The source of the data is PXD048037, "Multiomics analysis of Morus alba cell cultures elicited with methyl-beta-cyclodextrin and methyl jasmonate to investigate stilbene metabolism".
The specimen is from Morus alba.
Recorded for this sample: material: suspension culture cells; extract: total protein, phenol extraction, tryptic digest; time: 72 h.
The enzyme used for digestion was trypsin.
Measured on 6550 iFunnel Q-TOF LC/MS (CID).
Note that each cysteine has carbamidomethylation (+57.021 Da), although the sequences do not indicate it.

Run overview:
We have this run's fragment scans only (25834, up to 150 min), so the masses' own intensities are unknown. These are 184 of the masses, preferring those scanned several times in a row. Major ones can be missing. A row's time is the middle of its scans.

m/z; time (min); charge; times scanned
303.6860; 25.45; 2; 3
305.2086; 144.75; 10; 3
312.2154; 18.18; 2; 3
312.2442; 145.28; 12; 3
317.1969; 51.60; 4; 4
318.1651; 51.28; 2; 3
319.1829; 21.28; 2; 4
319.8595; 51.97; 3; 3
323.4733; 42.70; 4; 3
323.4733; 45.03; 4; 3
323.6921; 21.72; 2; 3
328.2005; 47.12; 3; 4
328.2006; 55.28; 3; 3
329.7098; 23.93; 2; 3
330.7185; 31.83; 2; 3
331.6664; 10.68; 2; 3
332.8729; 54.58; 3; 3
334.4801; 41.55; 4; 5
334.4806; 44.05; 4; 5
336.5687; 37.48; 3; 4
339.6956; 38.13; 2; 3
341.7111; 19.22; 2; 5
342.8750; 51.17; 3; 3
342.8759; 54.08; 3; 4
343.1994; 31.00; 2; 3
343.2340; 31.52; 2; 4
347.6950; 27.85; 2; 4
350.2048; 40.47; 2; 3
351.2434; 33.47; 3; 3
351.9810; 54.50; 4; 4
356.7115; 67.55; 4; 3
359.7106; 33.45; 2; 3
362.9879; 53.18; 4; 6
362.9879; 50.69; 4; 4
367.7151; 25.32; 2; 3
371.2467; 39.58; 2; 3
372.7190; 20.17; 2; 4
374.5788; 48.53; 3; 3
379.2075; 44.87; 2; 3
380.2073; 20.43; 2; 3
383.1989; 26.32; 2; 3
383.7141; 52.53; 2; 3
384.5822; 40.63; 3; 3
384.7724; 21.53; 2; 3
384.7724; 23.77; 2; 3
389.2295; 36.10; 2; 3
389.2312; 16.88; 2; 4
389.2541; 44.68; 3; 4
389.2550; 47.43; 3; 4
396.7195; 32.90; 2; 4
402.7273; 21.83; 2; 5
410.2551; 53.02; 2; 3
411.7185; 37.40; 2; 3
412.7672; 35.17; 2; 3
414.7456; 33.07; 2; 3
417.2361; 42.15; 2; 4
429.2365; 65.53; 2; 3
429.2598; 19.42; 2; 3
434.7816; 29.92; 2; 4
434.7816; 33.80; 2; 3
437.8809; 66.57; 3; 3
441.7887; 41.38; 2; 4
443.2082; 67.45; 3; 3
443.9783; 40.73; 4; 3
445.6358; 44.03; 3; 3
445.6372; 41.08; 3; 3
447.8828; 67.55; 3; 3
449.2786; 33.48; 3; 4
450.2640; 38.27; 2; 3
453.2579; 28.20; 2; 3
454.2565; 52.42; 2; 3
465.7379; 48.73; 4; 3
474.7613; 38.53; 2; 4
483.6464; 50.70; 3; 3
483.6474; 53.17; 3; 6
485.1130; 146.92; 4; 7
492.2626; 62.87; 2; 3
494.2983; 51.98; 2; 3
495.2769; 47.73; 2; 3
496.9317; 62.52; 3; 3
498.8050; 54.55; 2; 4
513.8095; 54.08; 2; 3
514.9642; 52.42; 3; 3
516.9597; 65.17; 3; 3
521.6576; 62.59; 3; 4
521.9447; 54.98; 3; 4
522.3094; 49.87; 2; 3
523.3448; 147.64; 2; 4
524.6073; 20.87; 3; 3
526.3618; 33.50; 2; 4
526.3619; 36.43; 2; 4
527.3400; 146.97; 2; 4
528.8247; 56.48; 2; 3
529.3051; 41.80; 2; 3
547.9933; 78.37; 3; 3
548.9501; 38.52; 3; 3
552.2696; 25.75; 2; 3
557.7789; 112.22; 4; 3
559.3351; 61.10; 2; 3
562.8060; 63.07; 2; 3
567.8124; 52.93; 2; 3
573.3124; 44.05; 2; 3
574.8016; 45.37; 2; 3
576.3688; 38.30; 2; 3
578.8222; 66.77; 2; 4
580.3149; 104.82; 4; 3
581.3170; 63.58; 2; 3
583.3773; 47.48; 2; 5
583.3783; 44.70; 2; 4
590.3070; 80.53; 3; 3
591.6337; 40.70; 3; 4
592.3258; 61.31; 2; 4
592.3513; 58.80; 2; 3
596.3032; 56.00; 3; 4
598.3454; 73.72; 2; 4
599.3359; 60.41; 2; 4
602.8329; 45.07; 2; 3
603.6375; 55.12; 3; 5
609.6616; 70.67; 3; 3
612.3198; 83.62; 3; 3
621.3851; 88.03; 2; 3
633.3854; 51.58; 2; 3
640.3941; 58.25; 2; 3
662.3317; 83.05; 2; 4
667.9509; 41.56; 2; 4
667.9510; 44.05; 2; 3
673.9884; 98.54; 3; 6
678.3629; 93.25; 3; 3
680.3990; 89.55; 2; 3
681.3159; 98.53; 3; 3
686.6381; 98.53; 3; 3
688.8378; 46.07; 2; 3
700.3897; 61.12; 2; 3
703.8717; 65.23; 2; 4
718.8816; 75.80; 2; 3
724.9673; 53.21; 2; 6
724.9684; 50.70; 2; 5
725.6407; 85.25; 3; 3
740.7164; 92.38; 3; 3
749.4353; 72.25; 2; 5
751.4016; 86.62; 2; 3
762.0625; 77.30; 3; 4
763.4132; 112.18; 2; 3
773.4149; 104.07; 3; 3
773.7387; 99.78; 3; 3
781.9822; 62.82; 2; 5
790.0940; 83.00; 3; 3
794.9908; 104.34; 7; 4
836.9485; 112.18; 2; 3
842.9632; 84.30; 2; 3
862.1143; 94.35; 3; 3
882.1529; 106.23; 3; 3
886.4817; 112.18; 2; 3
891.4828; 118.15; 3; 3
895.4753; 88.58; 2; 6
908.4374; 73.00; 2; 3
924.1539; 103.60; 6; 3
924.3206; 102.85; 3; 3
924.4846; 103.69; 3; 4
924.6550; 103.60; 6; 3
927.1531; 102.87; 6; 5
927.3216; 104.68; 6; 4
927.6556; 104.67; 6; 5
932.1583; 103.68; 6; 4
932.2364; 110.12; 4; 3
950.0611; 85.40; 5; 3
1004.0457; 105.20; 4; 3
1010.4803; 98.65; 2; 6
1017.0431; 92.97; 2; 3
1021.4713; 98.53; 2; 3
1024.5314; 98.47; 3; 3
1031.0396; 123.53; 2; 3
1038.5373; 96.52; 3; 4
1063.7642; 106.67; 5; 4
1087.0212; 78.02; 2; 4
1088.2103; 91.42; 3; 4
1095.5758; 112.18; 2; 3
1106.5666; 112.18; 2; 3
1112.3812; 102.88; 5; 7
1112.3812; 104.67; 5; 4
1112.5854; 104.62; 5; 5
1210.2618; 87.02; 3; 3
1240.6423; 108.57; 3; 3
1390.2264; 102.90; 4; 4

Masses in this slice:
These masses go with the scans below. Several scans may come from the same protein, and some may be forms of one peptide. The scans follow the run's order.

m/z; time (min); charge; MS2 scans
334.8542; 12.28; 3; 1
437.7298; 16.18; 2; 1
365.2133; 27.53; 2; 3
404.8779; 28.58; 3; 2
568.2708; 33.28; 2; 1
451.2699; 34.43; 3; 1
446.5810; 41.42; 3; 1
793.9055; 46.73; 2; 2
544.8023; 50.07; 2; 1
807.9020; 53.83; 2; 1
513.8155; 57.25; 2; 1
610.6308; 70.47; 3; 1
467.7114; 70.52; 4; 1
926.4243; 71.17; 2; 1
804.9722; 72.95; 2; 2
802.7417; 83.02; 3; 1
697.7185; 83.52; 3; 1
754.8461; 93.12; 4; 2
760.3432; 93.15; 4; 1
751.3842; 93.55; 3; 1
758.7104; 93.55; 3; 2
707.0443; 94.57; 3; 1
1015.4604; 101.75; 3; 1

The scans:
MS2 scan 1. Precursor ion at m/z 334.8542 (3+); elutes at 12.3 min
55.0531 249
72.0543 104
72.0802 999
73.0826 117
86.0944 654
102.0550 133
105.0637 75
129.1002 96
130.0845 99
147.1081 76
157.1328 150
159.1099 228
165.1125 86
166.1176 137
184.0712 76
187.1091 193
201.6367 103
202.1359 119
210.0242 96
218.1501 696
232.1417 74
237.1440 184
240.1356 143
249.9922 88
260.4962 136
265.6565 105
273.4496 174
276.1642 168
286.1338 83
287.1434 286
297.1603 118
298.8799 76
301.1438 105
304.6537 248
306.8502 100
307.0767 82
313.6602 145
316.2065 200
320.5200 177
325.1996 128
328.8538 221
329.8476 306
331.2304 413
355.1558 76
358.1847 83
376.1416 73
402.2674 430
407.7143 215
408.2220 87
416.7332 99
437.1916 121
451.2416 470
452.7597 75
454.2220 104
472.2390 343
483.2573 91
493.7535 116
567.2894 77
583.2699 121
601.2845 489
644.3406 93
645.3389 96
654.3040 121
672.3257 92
Ranking:
#1 KEVDEAIAK (probable, 85%)
#2 EKVDEAIAK (outside chance, 5%)
These differ by one swap of neighbours.
Assigned peaks under the best match: 72.0802 imm. V | 73.0826 imm. V isotope | 86.0944 imm. L/I | 102.0550 imm. E | 129.1002 y1-H2O | 130.0845 y1-NH3 | 166.1176 y3^2 | 201.6367 y4^2 | 218.1501 y2 | 240.1356 b2-H2O | 301.1438 b5^2 | 328.8538 precursor-H2O^3 | 331.2304 y3 | 402.2674 y4 | 454.2220 b4-H2O | 472.2390 b4 | 583.2699 b5-H2O | 601.2845 b5 | 654.3040 b6-H2O | 672.3257 b6

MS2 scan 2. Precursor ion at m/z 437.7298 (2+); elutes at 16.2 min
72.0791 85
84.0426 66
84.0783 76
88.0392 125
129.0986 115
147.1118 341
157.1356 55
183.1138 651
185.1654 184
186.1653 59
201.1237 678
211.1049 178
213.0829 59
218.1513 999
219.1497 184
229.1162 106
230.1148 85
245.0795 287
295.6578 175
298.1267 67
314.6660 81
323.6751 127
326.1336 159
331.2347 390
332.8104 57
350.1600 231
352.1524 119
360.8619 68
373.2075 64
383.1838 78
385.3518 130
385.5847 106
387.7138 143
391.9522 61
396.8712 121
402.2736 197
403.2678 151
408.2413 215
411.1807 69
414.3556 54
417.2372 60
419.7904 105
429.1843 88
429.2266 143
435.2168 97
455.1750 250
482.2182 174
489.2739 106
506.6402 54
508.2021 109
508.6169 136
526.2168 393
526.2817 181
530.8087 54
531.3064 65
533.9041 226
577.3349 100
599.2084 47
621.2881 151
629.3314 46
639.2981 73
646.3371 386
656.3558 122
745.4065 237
Relative to scan 1, this peptide measures about 128.10 Da lighter. The peaks in common include scan 1's y2, y3 and y4.
Ranking:
#1 EVDEAIAK (secure, 99%)
Assigned peaks: 72.0791 imm. V | 88.0392 imm. D | 147.1118 y1 | 201.1237 a2 | 211.1049 b2-H2O | 218.1513 y2 | 229.1162 b2 | 314.6660 y6-H2O^2 | 323.6751 y6^2 | 326.1336 b3-H2O | 331.2347 y3 | 373.2075 y7^2 | 402.2736 y4 | 455.1750 b4-H2O | 526.2168 b5-H2O | 531.3064 y5 | 639.2981 b6-H2O | 646.3371 y6 | 745.4065 y7

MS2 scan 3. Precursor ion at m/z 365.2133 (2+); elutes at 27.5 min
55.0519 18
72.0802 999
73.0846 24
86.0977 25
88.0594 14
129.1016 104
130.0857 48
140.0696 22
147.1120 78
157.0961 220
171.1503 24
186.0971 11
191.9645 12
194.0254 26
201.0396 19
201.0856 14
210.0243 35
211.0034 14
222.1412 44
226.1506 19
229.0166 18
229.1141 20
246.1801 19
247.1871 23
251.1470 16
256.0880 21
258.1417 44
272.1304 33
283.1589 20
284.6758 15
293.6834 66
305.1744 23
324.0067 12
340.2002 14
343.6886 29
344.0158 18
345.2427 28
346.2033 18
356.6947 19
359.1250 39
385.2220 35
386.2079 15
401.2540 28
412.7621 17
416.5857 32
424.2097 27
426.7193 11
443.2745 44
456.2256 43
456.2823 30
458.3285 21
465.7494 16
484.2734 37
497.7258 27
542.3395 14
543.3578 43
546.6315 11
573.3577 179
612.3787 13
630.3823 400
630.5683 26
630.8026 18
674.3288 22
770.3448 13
Ranking: no reliable match

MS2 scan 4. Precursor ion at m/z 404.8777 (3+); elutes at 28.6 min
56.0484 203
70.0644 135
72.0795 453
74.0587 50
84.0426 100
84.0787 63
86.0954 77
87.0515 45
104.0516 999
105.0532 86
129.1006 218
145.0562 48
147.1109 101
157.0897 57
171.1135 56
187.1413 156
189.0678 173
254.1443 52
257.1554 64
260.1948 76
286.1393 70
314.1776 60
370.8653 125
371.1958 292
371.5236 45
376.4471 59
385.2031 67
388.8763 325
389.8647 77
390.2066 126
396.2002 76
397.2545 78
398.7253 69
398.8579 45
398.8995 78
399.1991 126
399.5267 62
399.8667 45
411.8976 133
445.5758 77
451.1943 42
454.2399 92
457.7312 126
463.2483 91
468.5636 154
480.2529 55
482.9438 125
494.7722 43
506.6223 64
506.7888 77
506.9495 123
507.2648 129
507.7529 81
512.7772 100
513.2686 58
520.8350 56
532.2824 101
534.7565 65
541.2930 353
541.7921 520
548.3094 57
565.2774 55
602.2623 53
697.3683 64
Ranking:
#1 MGVEVYHHLK (secure, 99%)
Assigned peaks: 72.0795 imm. V | 74.0587 y1^2 | 84.0426 imm. E-H2O | 84.0787 imm. K-NH3 | 86.0954 imm. L/I | 104.0516 imm. M | 105.0532 imm. M isotope | 129.1006 y1-H2O | 147.1109 y1 | 189.0678 b2 | 260.1948 y2 | 286.1393 internal-GVE | 385.2031 internal-GVEV | 390.2066 y6-NH3^2 | 397.2545 y3 | 398.7253 y6^2 | 399.1991 precursor-NH3^3 | 454.2399 y7-H2O^2 | 463.2483 y7^2 | 512.7772 y8^2 | 532.2824 y9-H2O^2 | 541.2930 y9^2 | 697.3683 y5

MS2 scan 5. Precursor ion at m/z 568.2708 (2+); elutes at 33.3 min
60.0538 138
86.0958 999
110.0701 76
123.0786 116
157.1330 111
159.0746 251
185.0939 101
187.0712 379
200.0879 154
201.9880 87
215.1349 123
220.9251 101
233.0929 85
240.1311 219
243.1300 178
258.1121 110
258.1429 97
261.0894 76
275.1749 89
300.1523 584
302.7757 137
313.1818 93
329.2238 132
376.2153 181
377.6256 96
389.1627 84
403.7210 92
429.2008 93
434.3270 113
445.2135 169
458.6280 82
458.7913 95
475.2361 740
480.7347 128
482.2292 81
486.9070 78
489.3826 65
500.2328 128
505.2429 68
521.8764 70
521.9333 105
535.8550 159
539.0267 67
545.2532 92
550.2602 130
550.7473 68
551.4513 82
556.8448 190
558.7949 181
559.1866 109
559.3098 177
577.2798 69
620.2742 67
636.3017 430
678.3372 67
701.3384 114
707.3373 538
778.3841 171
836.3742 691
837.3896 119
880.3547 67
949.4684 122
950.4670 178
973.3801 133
Ranking:
#1 DALEAMETQK (secure, 99%)
Assigned peaks: 86.0958 imm. L/I | 159.0746 a2 | 187.0712 b2 | 233.0929 internal-ME-CO | 258.1429 y2-NH3 | 261.0894 internal-ME | 275.1749 y2 | 300.1523 b3 | 376.2153 y3 | 429.2008 b4 | 445.2135 internal-LEAM | 475.2361 y8^2 | 482.2292 b5-H2O | 500.2328 b5 | 636.3017 y5 | 707.3373 y6 | 836.3742 y7 | 949.4684 y8

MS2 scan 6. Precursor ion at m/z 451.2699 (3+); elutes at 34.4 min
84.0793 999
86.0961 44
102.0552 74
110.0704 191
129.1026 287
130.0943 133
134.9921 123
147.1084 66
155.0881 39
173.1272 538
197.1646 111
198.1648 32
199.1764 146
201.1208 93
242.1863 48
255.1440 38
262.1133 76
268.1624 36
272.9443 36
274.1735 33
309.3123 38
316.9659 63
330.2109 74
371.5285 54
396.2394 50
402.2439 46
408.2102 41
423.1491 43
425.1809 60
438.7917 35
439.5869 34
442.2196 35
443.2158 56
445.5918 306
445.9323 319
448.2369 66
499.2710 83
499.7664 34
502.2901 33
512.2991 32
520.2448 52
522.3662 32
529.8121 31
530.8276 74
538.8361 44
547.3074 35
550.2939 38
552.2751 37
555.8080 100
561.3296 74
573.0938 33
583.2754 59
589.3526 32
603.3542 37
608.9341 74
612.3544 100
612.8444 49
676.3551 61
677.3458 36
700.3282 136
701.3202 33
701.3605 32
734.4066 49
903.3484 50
Ranking:
#1 KLILAHDIATEK (secure, 99%)
Assigned peaks: 86.0961 imm. L/I | 102.0552 imm. E | 110.0704 imm. H | 129.1026 y1-H2O | 242.1863 b2 | 330.2109 b6-NH3^2 | 396.2394 b7^2 | 445.5918 precursor-NH3^3 | 448.2369 y4 | 499.2710 y9^2 | 522.3662 b5-NH3 | 529.8121 b10-H2O^2 | 538.8361 b10^2 | 547.3074 y10-NH3^2 | 555.8080 y10^2 | 561.3296 y5 | 603.3542 b11^2 | 612.3544 y11^2 | 676.3551 y6

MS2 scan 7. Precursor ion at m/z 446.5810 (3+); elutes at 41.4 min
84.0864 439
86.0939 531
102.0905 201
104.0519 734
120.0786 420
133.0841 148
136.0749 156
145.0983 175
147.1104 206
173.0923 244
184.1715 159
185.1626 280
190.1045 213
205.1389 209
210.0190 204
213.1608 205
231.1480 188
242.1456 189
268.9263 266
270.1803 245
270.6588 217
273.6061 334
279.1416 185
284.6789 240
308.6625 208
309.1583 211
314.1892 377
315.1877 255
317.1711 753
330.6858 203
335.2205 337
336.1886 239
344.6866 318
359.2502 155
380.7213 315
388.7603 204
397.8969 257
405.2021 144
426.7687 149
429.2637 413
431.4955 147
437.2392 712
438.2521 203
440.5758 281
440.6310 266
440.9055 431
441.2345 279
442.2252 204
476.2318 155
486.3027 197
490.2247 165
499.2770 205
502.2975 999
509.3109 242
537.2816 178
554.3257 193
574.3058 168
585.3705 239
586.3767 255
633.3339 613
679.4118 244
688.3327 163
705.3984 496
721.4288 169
Ranking:
#1 KKFETAMDVLR (favoured, 70%)
Assigned peaks: 86.0939 imm. L/I | 104.0519 imm. M | 120.0786 imm. F | 308.6625 y5-NH3^2 | 317.1711 y5^2 | 344.6866 b6-NH3^2 | 440.5758 precursor-H2O^3 | 440.9055 precursor-NH3^3 | 476.2318 b8^2 | 502.2975 y4 | 633.3339 y5 | 705.3984 b6

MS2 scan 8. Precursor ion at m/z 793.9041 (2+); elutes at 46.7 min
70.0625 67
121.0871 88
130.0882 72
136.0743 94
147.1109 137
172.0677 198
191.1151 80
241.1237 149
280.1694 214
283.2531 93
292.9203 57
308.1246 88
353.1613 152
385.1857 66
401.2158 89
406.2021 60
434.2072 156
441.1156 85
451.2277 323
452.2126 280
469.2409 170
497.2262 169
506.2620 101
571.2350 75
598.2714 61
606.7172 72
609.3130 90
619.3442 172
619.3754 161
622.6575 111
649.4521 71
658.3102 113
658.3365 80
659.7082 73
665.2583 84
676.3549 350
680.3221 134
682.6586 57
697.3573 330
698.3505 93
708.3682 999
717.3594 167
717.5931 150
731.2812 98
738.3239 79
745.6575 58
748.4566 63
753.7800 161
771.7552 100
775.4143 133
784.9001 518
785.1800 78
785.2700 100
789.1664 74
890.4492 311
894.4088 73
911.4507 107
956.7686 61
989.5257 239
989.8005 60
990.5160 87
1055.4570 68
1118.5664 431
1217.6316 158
Ranking:
#1 GNPTVEVDVGLSNGTK (secure, 99%)
Assigned peaks: 70.0625 imm. P | 130.0882 y1-NH3 | 147.1109 y1 | 401.2158 y4-H2O | 451.2277 b5-H2O | 452.2126 b5-NH3 | 469.2409 b5 | 506.2620 y5 | 598.2714 b6 | 609.3130 y12^2 | 619.3442 y6 | 676.3549 y7 | 680.3221 b7-NH3 | 697.3573 b7 | 708.3682 y14^2 | 784.9001 precursor-H2O^2 | 890.4492 y9 | 894.4088 b9-NH3 | 911.4507 b9 | 989.5257 y10 | 1118.5664 y11 | 1217.6316 y12

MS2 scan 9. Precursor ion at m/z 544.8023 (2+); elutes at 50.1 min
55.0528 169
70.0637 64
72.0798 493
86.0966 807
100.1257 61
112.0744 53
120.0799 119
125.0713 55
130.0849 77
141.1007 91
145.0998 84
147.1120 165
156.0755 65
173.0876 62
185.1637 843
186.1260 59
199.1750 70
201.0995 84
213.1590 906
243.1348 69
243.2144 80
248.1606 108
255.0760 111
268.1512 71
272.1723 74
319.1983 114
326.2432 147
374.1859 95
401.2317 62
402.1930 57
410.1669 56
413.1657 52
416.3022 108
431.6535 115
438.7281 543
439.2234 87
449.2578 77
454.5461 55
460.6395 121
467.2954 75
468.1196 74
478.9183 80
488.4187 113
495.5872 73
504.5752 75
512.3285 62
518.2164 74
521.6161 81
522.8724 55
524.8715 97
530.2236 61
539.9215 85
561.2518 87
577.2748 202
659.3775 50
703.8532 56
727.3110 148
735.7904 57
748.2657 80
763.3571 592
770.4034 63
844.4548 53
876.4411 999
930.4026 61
Ranking:
#1 VIIWEEATK (secure, 99%)
Assigned peaks: 72.0798 imm. V | 86.0966 imm. L/I | 130.0849 y1-NH3 | 147.1120 y1 | 185.1637 a2 | 213.1590 b2 | 248.1606 y2 | 319.1983 y3 | 326.2432 b3 | 438.7281 y7^2 | 512.3285 b4 | 577.2748 y5 | 763.3571 y6 | 770.4034 b6 | 876.4411 y7

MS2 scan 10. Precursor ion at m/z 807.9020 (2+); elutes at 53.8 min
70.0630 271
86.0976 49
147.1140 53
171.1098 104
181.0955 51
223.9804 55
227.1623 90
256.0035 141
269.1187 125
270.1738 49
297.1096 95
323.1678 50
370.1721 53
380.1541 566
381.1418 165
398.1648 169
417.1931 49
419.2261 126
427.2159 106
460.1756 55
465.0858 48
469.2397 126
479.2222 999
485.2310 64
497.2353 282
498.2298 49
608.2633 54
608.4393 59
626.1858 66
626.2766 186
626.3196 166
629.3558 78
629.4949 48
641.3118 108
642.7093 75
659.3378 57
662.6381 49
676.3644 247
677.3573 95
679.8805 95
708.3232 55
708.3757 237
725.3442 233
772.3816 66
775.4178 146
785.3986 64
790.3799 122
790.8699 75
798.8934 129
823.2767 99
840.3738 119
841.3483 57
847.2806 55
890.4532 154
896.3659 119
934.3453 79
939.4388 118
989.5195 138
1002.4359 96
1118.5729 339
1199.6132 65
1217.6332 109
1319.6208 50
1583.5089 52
Compared with scan 8, this peptide measures about 28.00 Da heavier. Shared peaks include scan 8's y1, y7, y9, y10, y11, y12 and y14^2. Shifted by that mass: that scan's b5 to 497.2353, b6 to 626.2766, b7 to 725.3442, b9 to 939.4388.
Ranking:
#1 [Formyl]-GNPTVEVDVGLSNGTK (probable, 85%)
Assigned peaks: 70.0630 imm. P | 86.0976 imm. L/I | 147.1140 y1 | 370.1721 a4 | 380.1541 b4-H2O | 381.1418 b4-NH3 | 398.1648 b4 | 419.2261 y4 | 427.2159 internal-PTVE | 469.2397 a5 | 479.2222 b5-H2O | 497.2353 b5 | 608.2633 b6-H2O | 626.2766 b6 | 641.3118 internal-PTVEVD | 659.3378 y7-NH3 | 676.3644 y7 | 708.3232 b7-NH3 | 708.3757 y14^2 | 725.3442 b7 | 775.4178 y8 | 798.8934 precursor-H2O^2 | 840.3738 b8 | 890.4532 y9 | 939.4388 b9 | 989.5195 y10 | 1118.5729 y11 | 1199.6132 y12-H2O | 1217.6332 y12

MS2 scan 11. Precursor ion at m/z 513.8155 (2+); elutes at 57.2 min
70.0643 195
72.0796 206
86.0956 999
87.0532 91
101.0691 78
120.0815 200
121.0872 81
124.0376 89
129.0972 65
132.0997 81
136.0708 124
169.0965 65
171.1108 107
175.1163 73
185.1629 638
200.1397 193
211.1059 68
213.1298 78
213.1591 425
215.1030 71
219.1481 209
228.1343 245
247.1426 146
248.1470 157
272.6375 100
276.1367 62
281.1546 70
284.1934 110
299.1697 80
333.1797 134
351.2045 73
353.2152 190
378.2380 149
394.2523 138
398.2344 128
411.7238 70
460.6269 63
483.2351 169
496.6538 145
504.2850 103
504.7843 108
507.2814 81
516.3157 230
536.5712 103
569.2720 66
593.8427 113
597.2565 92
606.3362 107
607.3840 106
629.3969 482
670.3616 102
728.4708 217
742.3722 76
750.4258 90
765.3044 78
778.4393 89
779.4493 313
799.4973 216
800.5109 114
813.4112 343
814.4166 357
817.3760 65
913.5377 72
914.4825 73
Ranking:
#1 LNAVLLVER (probable, 90%)
Assigned peaks: 72.0796 imm. V | 86.0956 imm. L/I | 175.1163 y1 | 200.1397 a2 | 211.1059 b2-NH3 | 228.1343 b2 | 281.1546 b3-H2O | 284.1934 internal-AVL | 299.1697 b3 | 398.2344 b4 | 516.3157 y4 | 607.3840 b6-NH3 | 629.3969 y5 | 728.4708 y6 | 799.4973 y7 | 913.5377 y8

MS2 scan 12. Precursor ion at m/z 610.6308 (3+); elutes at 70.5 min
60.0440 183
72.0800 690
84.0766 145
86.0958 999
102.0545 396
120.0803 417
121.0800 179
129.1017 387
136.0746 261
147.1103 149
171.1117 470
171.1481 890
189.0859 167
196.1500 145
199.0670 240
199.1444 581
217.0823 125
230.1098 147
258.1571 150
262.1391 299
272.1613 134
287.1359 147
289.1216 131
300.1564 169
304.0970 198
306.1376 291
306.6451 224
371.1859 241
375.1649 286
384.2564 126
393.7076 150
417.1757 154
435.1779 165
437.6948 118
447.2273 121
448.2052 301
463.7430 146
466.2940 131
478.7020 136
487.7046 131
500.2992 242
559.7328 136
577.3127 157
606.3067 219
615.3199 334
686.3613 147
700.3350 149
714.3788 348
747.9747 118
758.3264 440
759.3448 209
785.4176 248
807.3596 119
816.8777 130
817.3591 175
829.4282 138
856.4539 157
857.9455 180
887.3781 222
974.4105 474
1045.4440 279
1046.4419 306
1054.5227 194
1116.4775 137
Ranking:
#1 VVIGMDVAASEFYGEDK (probable, 90%)
Assigned peaks: 60.0440 imm. S | 72.0800 imm. V | 86.0958 imm. L/I | 102.0545 imm. E | 120.0803 imm. F | 129.1017 y1-H2O | 136.0746 imm. Y | 147.1103 y1 | 171.1117 internal-IG | 171.1481 a2 | 189.0859 internal-SE-CO | 199.1444 b2 | 217.0823 internal-SE | 262.1391 y2 | 304.0970 internal-GMD | 306.1376 y5^2 | 417.1757 internal-IGMD | 448.2052 y4 | 478.7020 y8-H2O^2 | 487.7046 y8^2 | 500.2992 b5 | 615.3199 b6 | 714.3788 b7 | 758.3264 y6 | 785.4176 b8 | 807.3596 y15-H2O^2 | 856.4539 b9 | 887.3781 y7 | 974.4105 y8 | 1045.4440 y9 | 1046.4419 y9 isotope | 1054.5227 b11-H2O | 1116.4775 y10

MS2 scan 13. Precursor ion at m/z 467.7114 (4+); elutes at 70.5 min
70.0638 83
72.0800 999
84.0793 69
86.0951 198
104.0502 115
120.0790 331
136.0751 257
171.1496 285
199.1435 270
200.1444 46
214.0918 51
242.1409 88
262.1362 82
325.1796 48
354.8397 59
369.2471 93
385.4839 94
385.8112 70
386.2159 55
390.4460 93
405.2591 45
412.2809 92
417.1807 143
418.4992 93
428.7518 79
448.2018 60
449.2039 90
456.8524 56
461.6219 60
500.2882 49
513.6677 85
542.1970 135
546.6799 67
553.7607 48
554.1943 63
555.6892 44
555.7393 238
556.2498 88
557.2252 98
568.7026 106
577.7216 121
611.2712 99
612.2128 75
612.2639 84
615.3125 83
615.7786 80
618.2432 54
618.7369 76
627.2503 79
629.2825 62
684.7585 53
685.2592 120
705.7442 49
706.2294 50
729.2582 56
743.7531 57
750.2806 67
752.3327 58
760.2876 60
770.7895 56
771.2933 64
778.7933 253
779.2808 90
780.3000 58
Relative to scan 12, this peptide measures about 37.95 Da heavier. Shared peaks include that scan's b2, b5, b6, y2 and y4.
Ranking:
#1 VVIGMDVAASEFYGEDK, carrying a potassium ion in place of a proton (+37.956 Da) at an undetermined site (probable, 90%)
Assigned peaks: 72.0800 imm. V | 84.0793 imm. K-NH3 | 86.0951 imm. L/I | 104.0502 imm. M | 120.0790 imm. F | 136.0751 imm. Y | 171.1496 a2 | 199.1435 b2 | 200.1444 b2 isotope | 262.1362 y2 | 369.2471 b4 | 448.2018 y4 | 500.2882 b5 | 542.1970 y9^2 | 577.7216 y10^2 | 611.2712 y5 | 615.3125 b6 | 618.2432 y11-H2O^2 | 618.7369 y11-NH3^2 | 627.2503 y11^2 | 684.7585 y12^2 | 750.2806 y13^2 | 778.7933 y14^2

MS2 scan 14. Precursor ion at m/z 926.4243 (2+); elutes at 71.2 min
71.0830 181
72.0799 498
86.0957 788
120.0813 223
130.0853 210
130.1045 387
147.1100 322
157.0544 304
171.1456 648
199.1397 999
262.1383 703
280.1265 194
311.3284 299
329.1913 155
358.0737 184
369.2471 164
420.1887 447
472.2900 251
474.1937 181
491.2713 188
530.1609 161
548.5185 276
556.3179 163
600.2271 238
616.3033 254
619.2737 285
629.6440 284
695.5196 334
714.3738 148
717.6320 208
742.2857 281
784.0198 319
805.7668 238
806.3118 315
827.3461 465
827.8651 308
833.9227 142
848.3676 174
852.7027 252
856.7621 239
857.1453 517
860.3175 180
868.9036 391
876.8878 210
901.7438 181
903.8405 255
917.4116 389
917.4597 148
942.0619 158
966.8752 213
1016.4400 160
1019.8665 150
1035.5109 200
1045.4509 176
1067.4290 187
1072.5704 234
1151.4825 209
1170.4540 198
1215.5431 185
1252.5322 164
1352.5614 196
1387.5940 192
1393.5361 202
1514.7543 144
Compared with scan 12, the neutral mass is about 21.96 Da heavier. Recurring here: that scan's b2, y1, y2 and y9.
Ranking:
#1 VVIGMDVAASEFYGEDK and a sodium ion in place of a proton (+21.982 Da), position not fixed by the fragments (probable, 90%)
Assigned peaks: 72.0799 imm. V | 86.0957 imm. L/I | 120.0813 imm. F | 130.0853 y1-NH3 | 147.1100 y1 | 171.1456 a2 | 199.1397 b2 | 262.1383 y2 | 369.2471 b4 | 619.2737 b6-H2O | 742.2857 y13^2 | 827.3461 y15^2 | 876.8878 y16^2 | 917.4116 precursor-H2O^2 | 1045.4509 y9 | 1215.5431 y11 | 1352.5614 y12

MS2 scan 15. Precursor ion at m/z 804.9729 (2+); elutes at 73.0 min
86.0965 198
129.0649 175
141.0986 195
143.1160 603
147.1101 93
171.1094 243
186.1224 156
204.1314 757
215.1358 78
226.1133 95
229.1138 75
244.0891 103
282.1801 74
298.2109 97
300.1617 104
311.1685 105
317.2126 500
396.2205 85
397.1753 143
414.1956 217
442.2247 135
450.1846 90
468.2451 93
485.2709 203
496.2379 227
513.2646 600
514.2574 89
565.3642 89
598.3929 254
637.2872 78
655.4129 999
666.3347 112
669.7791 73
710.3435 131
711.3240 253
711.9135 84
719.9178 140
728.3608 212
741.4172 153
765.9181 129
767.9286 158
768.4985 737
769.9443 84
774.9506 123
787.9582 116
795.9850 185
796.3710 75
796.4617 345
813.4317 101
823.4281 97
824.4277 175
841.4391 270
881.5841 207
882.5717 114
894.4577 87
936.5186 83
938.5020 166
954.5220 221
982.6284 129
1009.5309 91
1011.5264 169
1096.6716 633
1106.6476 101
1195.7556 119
Ranking:
#1 AVENVNTIIGPALIGK (secure, 99%)
Assigned peaks: 86.0965 imm. L/I | 143.1160 a2 | 147.1101 y1 | 171.1094 b2 | 186.1224 y2-H2O | 204.1314 y2 | 282.1801 internal-PAL | 298.2109 internal-ALI | 317.2126 y3 | 397.1753 b4-NH3 | 414.1956 b4 | 485.2709 a5 | 496.2379 b5-NH3 | 513.2646 b5 | 598.3929 y6 | 655.4129 y7 | 710.3435 b7-H2O | 711.3240 b7-NH3 | 719.9178 y14^2 | 728.3608 b7 | 768.4985 y8 | 796.4617 precursor-NH3^2 | 823.4281 b8-H2O | 824.4277 b8-NH3 | 841.4391 b8 | 881.5841 y9 | 936.5186 b9-H2O | 954.5220 b9 | 982.6284 y10 | 1096.6716 y11 | 1195.7556 y12

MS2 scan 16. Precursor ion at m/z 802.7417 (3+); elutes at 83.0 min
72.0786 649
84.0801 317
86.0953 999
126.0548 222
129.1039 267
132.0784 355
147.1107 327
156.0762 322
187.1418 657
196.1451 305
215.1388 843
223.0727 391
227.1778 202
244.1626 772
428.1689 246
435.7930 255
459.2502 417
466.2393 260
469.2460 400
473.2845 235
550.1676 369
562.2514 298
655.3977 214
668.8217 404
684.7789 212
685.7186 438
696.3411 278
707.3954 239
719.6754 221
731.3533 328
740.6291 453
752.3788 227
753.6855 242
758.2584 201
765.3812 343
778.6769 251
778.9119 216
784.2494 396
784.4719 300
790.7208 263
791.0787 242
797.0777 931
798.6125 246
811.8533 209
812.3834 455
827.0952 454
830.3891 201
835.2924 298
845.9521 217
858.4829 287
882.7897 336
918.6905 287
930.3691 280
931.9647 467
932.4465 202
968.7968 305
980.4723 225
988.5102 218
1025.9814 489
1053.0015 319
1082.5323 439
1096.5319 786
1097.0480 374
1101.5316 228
Ranking: unknown

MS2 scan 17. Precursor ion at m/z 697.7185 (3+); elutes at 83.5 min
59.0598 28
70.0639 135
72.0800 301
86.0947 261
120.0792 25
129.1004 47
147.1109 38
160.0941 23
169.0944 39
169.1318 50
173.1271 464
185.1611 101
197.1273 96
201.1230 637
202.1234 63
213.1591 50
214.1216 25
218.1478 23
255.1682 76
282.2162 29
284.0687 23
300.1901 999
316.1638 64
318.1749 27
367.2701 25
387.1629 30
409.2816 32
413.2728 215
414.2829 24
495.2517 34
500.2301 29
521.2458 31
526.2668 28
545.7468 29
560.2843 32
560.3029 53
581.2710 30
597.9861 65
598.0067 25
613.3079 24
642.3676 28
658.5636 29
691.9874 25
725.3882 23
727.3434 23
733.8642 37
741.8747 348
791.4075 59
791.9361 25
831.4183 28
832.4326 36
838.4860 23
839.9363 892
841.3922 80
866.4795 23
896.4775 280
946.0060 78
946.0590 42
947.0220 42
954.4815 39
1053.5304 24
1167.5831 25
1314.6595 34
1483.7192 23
Ranking:
#1 SLVLPVPAFNVINGGSHAGNK (secure, 99%)
Assigned peaks: 70.0639 imm. P | 72.0800 imm. V | 86.0947 imm. L/I | 120.0792 imm. F | 129.1004 y1-H2O | 147.1109 y1 | 169.1318 internal-PV-CO | 173.1271 a2 | 197.1273 internal-PV | 201.1230 b2 | 213.1591 internal-LV | 300.1901 b3 | 316.1638 internal-PAF | 318.1749 y3 | 409.2816 internal-VLPV | 413.2728 b4 | 526.2668 y5 | 597.9861 y18^3 | 613.3079 y6 | 727.3434 y8 | 741.8747 y15^2 | 791.4075 y16^2 | 831.4183 y17-NH3^2 | 839.9363 y17^2 | 841.3922 y9 | 896.4775 y18^2 | 946.0060 y19^2 | 954.4815 y10 | 1053.5304 y11 | 1167.5831 y12 | 1314.6595 y13

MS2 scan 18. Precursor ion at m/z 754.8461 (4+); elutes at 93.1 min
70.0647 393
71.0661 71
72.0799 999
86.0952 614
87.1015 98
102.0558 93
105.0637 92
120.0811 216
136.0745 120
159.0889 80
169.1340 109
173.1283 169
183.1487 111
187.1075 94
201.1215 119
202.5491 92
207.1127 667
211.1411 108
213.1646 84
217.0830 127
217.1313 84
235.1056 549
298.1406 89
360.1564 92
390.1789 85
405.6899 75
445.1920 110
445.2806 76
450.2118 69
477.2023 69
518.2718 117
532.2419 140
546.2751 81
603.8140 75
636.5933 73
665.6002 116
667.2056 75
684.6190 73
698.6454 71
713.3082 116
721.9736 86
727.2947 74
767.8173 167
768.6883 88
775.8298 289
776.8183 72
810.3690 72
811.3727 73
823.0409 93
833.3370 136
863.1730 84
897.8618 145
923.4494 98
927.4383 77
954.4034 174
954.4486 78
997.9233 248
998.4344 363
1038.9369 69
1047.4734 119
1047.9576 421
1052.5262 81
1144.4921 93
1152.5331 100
Ranking:
#1 SFVSEYPIVSIEDPFDQDDWEHYAK (secure, 99%)
Assigned peaks: 70.0647 imm. P | 72.0799 imm. V | 86.0952 imm. L/I | 102.0558 imm. E | 120.0811 imm. F | 136.0745 imm. Y | 159.0889 imm. W | 187.1075 internal-VS | 201.1215 y2-NH3 | 207.1127 a2 | 217.0830 internal-SE | 235.1056 b2 | 360.1564 internal-DPF | 445.1920 internal-SIED | 518.2718 y4 | 532.2419 b5-H2O | 698.6454 y17^3 | 713.3082 b6 | 727.2947 y11^2 | 768.6883 y19^3 | 775.8298 y12^2 | 810.3690 b7 | 811.3727 b7 isotope | 823.0409 y20^3 | 833.3370 y13^2 | 897.8618 y14^2 | 923.4494 b8 | 954.4034 y15^2 | 997.9233 y16^2 | 1038.9369 y17-NH3^2 | 1047.4734 y17^2 | 1152.5331 y19^2

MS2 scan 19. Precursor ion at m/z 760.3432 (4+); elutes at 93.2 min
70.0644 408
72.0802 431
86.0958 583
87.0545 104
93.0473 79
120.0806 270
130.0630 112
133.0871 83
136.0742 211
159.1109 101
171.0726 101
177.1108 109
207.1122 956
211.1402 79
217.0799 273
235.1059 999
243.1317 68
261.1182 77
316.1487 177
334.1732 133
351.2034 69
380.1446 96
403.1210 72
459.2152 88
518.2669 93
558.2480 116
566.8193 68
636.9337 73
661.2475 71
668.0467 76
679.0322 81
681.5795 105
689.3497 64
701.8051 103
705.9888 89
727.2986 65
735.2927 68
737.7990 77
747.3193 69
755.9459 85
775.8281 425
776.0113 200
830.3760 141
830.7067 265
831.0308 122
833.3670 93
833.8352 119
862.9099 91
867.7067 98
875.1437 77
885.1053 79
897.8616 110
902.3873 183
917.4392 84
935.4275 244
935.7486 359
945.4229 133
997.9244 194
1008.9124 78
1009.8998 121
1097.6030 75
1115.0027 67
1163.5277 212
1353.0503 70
Ranking: no reliable match

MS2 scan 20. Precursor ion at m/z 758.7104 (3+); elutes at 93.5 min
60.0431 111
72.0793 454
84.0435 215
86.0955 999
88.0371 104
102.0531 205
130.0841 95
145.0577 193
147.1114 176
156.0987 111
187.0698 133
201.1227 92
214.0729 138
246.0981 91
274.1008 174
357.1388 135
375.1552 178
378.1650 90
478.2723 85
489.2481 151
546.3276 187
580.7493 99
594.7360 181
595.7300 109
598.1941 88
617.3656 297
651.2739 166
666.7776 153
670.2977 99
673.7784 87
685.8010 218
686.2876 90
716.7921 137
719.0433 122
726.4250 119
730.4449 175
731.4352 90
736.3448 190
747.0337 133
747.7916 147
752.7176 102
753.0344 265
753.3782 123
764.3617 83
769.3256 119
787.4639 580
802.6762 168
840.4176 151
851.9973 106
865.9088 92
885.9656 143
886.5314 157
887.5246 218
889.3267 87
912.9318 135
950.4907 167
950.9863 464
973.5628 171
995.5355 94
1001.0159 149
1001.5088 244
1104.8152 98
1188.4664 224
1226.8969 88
Ranking:
#1 SGETEDTFIADLSVGLATGQIK + a sodium ion in place of a proton (+21.982 Da) (site open) (probable, 90%)
Assigned peaks: 60.0431 imm. S | 72.0793 imm. V | 84.0435 imm. E-H2O | 86.0955 imm. L/I | 130.0841 y1-NH3 | 147.1114 y1 | 187.0698 internal-GE | 201.1227 internal-LS | 274.1008 b3 | 357.1388 b4-H2O | 375.1552 b4 | 546.3276 y5 | 617.3656 y6 | 730.4449 y7 | 752.7176 precursor-H2O^3 | 753.0344 precursor-NH3^3 | 787.4639 y8 | 885.9656 y17^2 | 886.5314 y9 | 889.3267 b8 | 950.4907 y18^2 | 973.5628 y10 | 1001.0159 y19^2 | 1001.5088 y19^2 isotope | 1188.4664 b11

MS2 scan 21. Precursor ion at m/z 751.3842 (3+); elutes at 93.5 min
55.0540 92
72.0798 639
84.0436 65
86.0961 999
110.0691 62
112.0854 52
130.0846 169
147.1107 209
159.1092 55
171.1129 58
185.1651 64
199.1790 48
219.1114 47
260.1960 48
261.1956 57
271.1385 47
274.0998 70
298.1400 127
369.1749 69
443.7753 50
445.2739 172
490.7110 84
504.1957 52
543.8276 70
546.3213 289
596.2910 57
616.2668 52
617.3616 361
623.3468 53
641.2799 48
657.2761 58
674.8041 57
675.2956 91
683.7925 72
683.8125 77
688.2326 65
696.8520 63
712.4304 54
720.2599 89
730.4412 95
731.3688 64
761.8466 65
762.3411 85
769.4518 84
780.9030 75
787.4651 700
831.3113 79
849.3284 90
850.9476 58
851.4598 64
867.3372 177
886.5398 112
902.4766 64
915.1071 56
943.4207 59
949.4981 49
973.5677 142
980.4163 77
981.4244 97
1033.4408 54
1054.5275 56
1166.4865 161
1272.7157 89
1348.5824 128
Against scan 20, the neutral mass is about 21.98 Da lighter. Shared peaks include scan 20's b3, y1, y5, y6, y7, y8, y9 and y10. Shifted by that mass: scan 20's b8 to 867.3372, b11 to 1166.4865.
Ranking:
#1 SGETEDTFIADLSVGLATGQIK (secure, 99%)
Assigned peaks: 72.0798 imm. V | 84.0436 imm. E-H2O | 86.0961 imm. L/I | 130.0846 y1-NH3 | 147.1107 y1 | 171.1129 internal-GL | 260.1960 y2 | 274.0998 b3 | 443.7753 y9^2 | 445.2739 y4 | 504.1957 b5 | 543.8276 y11^2 | 546.3213 y5 | 617.3616 y6 | 712.4304 y7-H2O | 720.2599 b7 | 730.4412 y7 | 769.4518 y8-H2O | 787.4651 y8 | 849.3284 b8-H2O | 867.3372 b8 | 886.5398 y9 | 973.5677 y10 | 980.4163 b9 | 1033.4408 b10-H2O | 1054.5275 y20^2 | 1166.4865 b11 | 1272.7157 y13 | 1348.5824 b13-H2O

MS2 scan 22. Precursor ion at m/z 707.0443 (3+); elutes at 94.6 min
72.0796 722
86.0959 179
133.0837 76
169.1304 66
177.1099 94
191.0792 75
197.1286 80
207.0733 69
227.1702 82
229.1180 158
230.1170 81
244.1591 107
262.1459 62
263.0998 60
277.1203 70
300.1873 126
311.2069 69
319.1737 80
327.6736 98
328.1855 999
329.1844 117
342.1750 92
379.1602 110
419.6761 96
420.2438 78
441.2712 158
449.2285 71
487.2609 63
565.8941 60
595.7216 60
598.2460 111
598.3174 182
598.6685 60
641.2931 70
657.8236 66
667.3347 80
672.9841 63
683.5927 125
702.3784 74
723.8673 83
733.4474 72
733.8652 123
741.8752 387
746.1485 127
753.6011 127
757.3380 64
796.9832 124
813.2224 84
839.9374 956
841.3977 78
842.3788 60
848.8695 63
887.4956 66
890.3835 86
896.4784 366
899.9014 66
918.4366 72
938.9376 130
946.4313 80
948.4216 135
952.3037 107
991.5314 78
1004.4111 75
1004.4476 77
Ranking:
#1 [Formyl]-SLVLPVPAFNVINGGSHAGNK (outside chance, 25%)
#2 S[Formyl]LVLPVPAFNVINGGSHAGNK (outside chance, 10%)
Positional isomers that this scan does not fully resolve.
Assigned peaks under the best match: 72.0796 imm. V | 86.0959 imm. L/I | 197.1286 internal-PV | 229.1180 b2 | 300.1873 a3 | 328.1855 b3 | 342.1750 internal-INGG | 441.2712 b4 | 657.8236 y13^2 | 741.8752 y15^2 | 839.9374 y17^2 | 841.3977 y9 | 896.4784 y18^2

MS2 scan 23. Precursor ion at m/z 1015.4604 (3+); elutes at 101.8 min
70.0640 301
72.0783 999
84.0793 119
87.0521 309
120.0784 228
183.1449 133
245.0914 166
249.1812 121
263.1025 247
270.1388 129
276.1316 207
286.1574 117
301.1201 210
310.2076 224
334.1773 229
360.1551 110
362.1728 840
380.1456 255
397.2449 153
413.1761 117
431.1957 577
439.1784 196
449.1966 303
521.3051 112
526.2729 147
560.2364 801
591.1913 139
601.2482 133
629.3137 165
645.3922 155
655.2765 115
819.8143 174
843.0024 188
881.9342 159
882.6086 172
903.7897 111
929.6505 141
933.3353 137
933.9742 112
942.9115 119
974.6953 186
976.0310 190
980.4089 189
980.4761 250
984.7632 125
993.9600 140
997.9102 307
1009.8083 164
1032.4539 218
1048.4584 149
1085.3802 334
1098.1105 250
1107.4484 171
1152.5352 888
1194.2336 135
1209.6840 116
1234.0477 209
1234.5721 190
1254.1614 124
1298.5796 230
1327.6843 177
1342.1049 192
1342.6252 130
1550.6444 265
Ranking:
#1 [Formyl]-SFVSEYPIVSIEDPFDQDDWEHYAK (uncertain, 40%)
Assigned peaks: 70.0640 imm. P | 72.0783 imm. V | 84.0793 imm. K-NH3 | 120.0784 imm. F | 245.0914 b2-H2O | 263.1025 b2 | 334.1773 a3 | 360.1551 internal-DPF | 362.1728 b3 | 380.1456 internal-SEY | 397.2449 internal-PIVS | 431.1957 b4-H2O | 449.1966 b4 | 560.2364 b5-H2O | 629.3137 y5-H2O | 997.9102 y16^2 | 1152.5352 y19^2 | 1234.0477 y20^2 | 1298.5796 y21^2 | 1342.1049 y22^2 | 1550.6444 y12

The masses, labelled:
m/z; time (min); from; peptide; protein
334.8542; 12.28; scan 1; KEVDEAIAK; Pyruvate dehydrogenase E1 component subunit alpha (W9RNK6)
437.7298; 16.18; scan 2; EVDEAIAK; Pyruvate dehydrogenase E1 component subunit alpha (W9RNK6)
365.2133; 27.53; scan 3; unknown; -
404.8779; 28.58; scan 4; MGVEVYHHLK; phosphopyruvate hydratase (W9RDF9)
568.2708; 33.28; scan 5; DALEAMETQK; ATP synthase 24 kDa subunit (W9QC63)
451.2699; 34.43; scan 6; KLILAHDIATEK; Pyruvate dehydrogenase E1 component subunit alpha (W9RNK6)
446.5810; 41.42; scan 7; KKFETAMDVLR (uncertain); ATP synthase 24 kDa subunit (W9QC63), if the peptide is right
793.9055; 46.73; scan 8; GNPTVEVDVGLSNGTK; phosphopyruvate hydratase (W9RDF9)
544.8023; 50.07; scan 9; VIIWEEATK; Protein SEC13-like protein (W9R6B1)
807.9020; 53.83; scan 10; [Formyl]-GNPTVEVDVGLSNGTK; phosphopyruvate hydratase (W9RDF9)
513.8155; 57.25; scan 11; LNAVLLVER; Glycosyltransferase (W9S3Q8)
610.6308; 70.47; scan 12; VVIGMDVAASEFYGEDK; phosphopyruvate hydratase (W9RDF9)
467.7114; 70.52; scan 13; VVIGMDVAASEFYGEDK plus a potassium ion in place of a proton (+37.956 Da), site not determined; phosphopyruvate hydratase (W9RDF9)
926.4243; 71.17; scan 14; VVIGMDVAASEFYGEDK with a sodium ion in place of a proton (+21.982 Da) (unlocalised); phosphopyruvate hydratase (W9RDF9)
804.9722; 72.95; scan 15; AVENVNTIIGPALIGK; phosphopyruvate hydratase (W9RDF9)
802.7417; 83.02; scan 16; unknown; -
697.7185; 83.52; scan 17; SLVLPVPAFNVINGGSHAGNK; phosphopyruvate hydratase (W9RDF9)
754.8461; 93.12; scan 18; SFVSEYPIVSIEDPFDQDDWEHYAK; phosphopyruvate hydratase (W9RDF9)
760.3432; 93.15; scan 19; unknown; -
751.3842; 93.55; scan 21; SGETEDTFIADLSVGLATGQIK; phosphopyruvate hydratase (W9RDF9)
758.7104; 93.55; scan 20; SGETEDTFIADLSVGLATGQIK plus a sodium ion in place of a proton (+21.982 Da), site not determined; phosphopyruvate hydratase (W9RDF9)
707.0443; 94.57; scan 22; [Formyl]-SLVLPVPAFNVINGGSHAGNK (only a guess); phosphopyruvate hydratase (W9RDF9), if the peptide is right
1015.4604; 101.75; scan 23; [Formyl]-SFVSEYPIVSIEDPFDQDDWEHYAK (only a guess); phosphopyruvate hydratase (W9RDF9), if the peptide is right

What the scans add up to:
- Scans 1, 2 and 6: 3 peptides of Pyruvate dehydrogenase E1 component subunit alpha (L484_027852, W9RNK6, Morus notabilis). These scans cover residues 256-267 and 278-286 of its 324 residues.
- Scans 4, 8, 10, 12, 13, 14, 15, 17, 18, 20 and 21: 7 peptides of phosphopyruvate hydratase (L484_003561, W9RDF9, Morus notabilis). These scans cover residues 17-32, 66-81, 147-167, 189-198, 245-261, 289-313 and 382-403 of its 444 residues. Scans 22 and 23 may belong here too.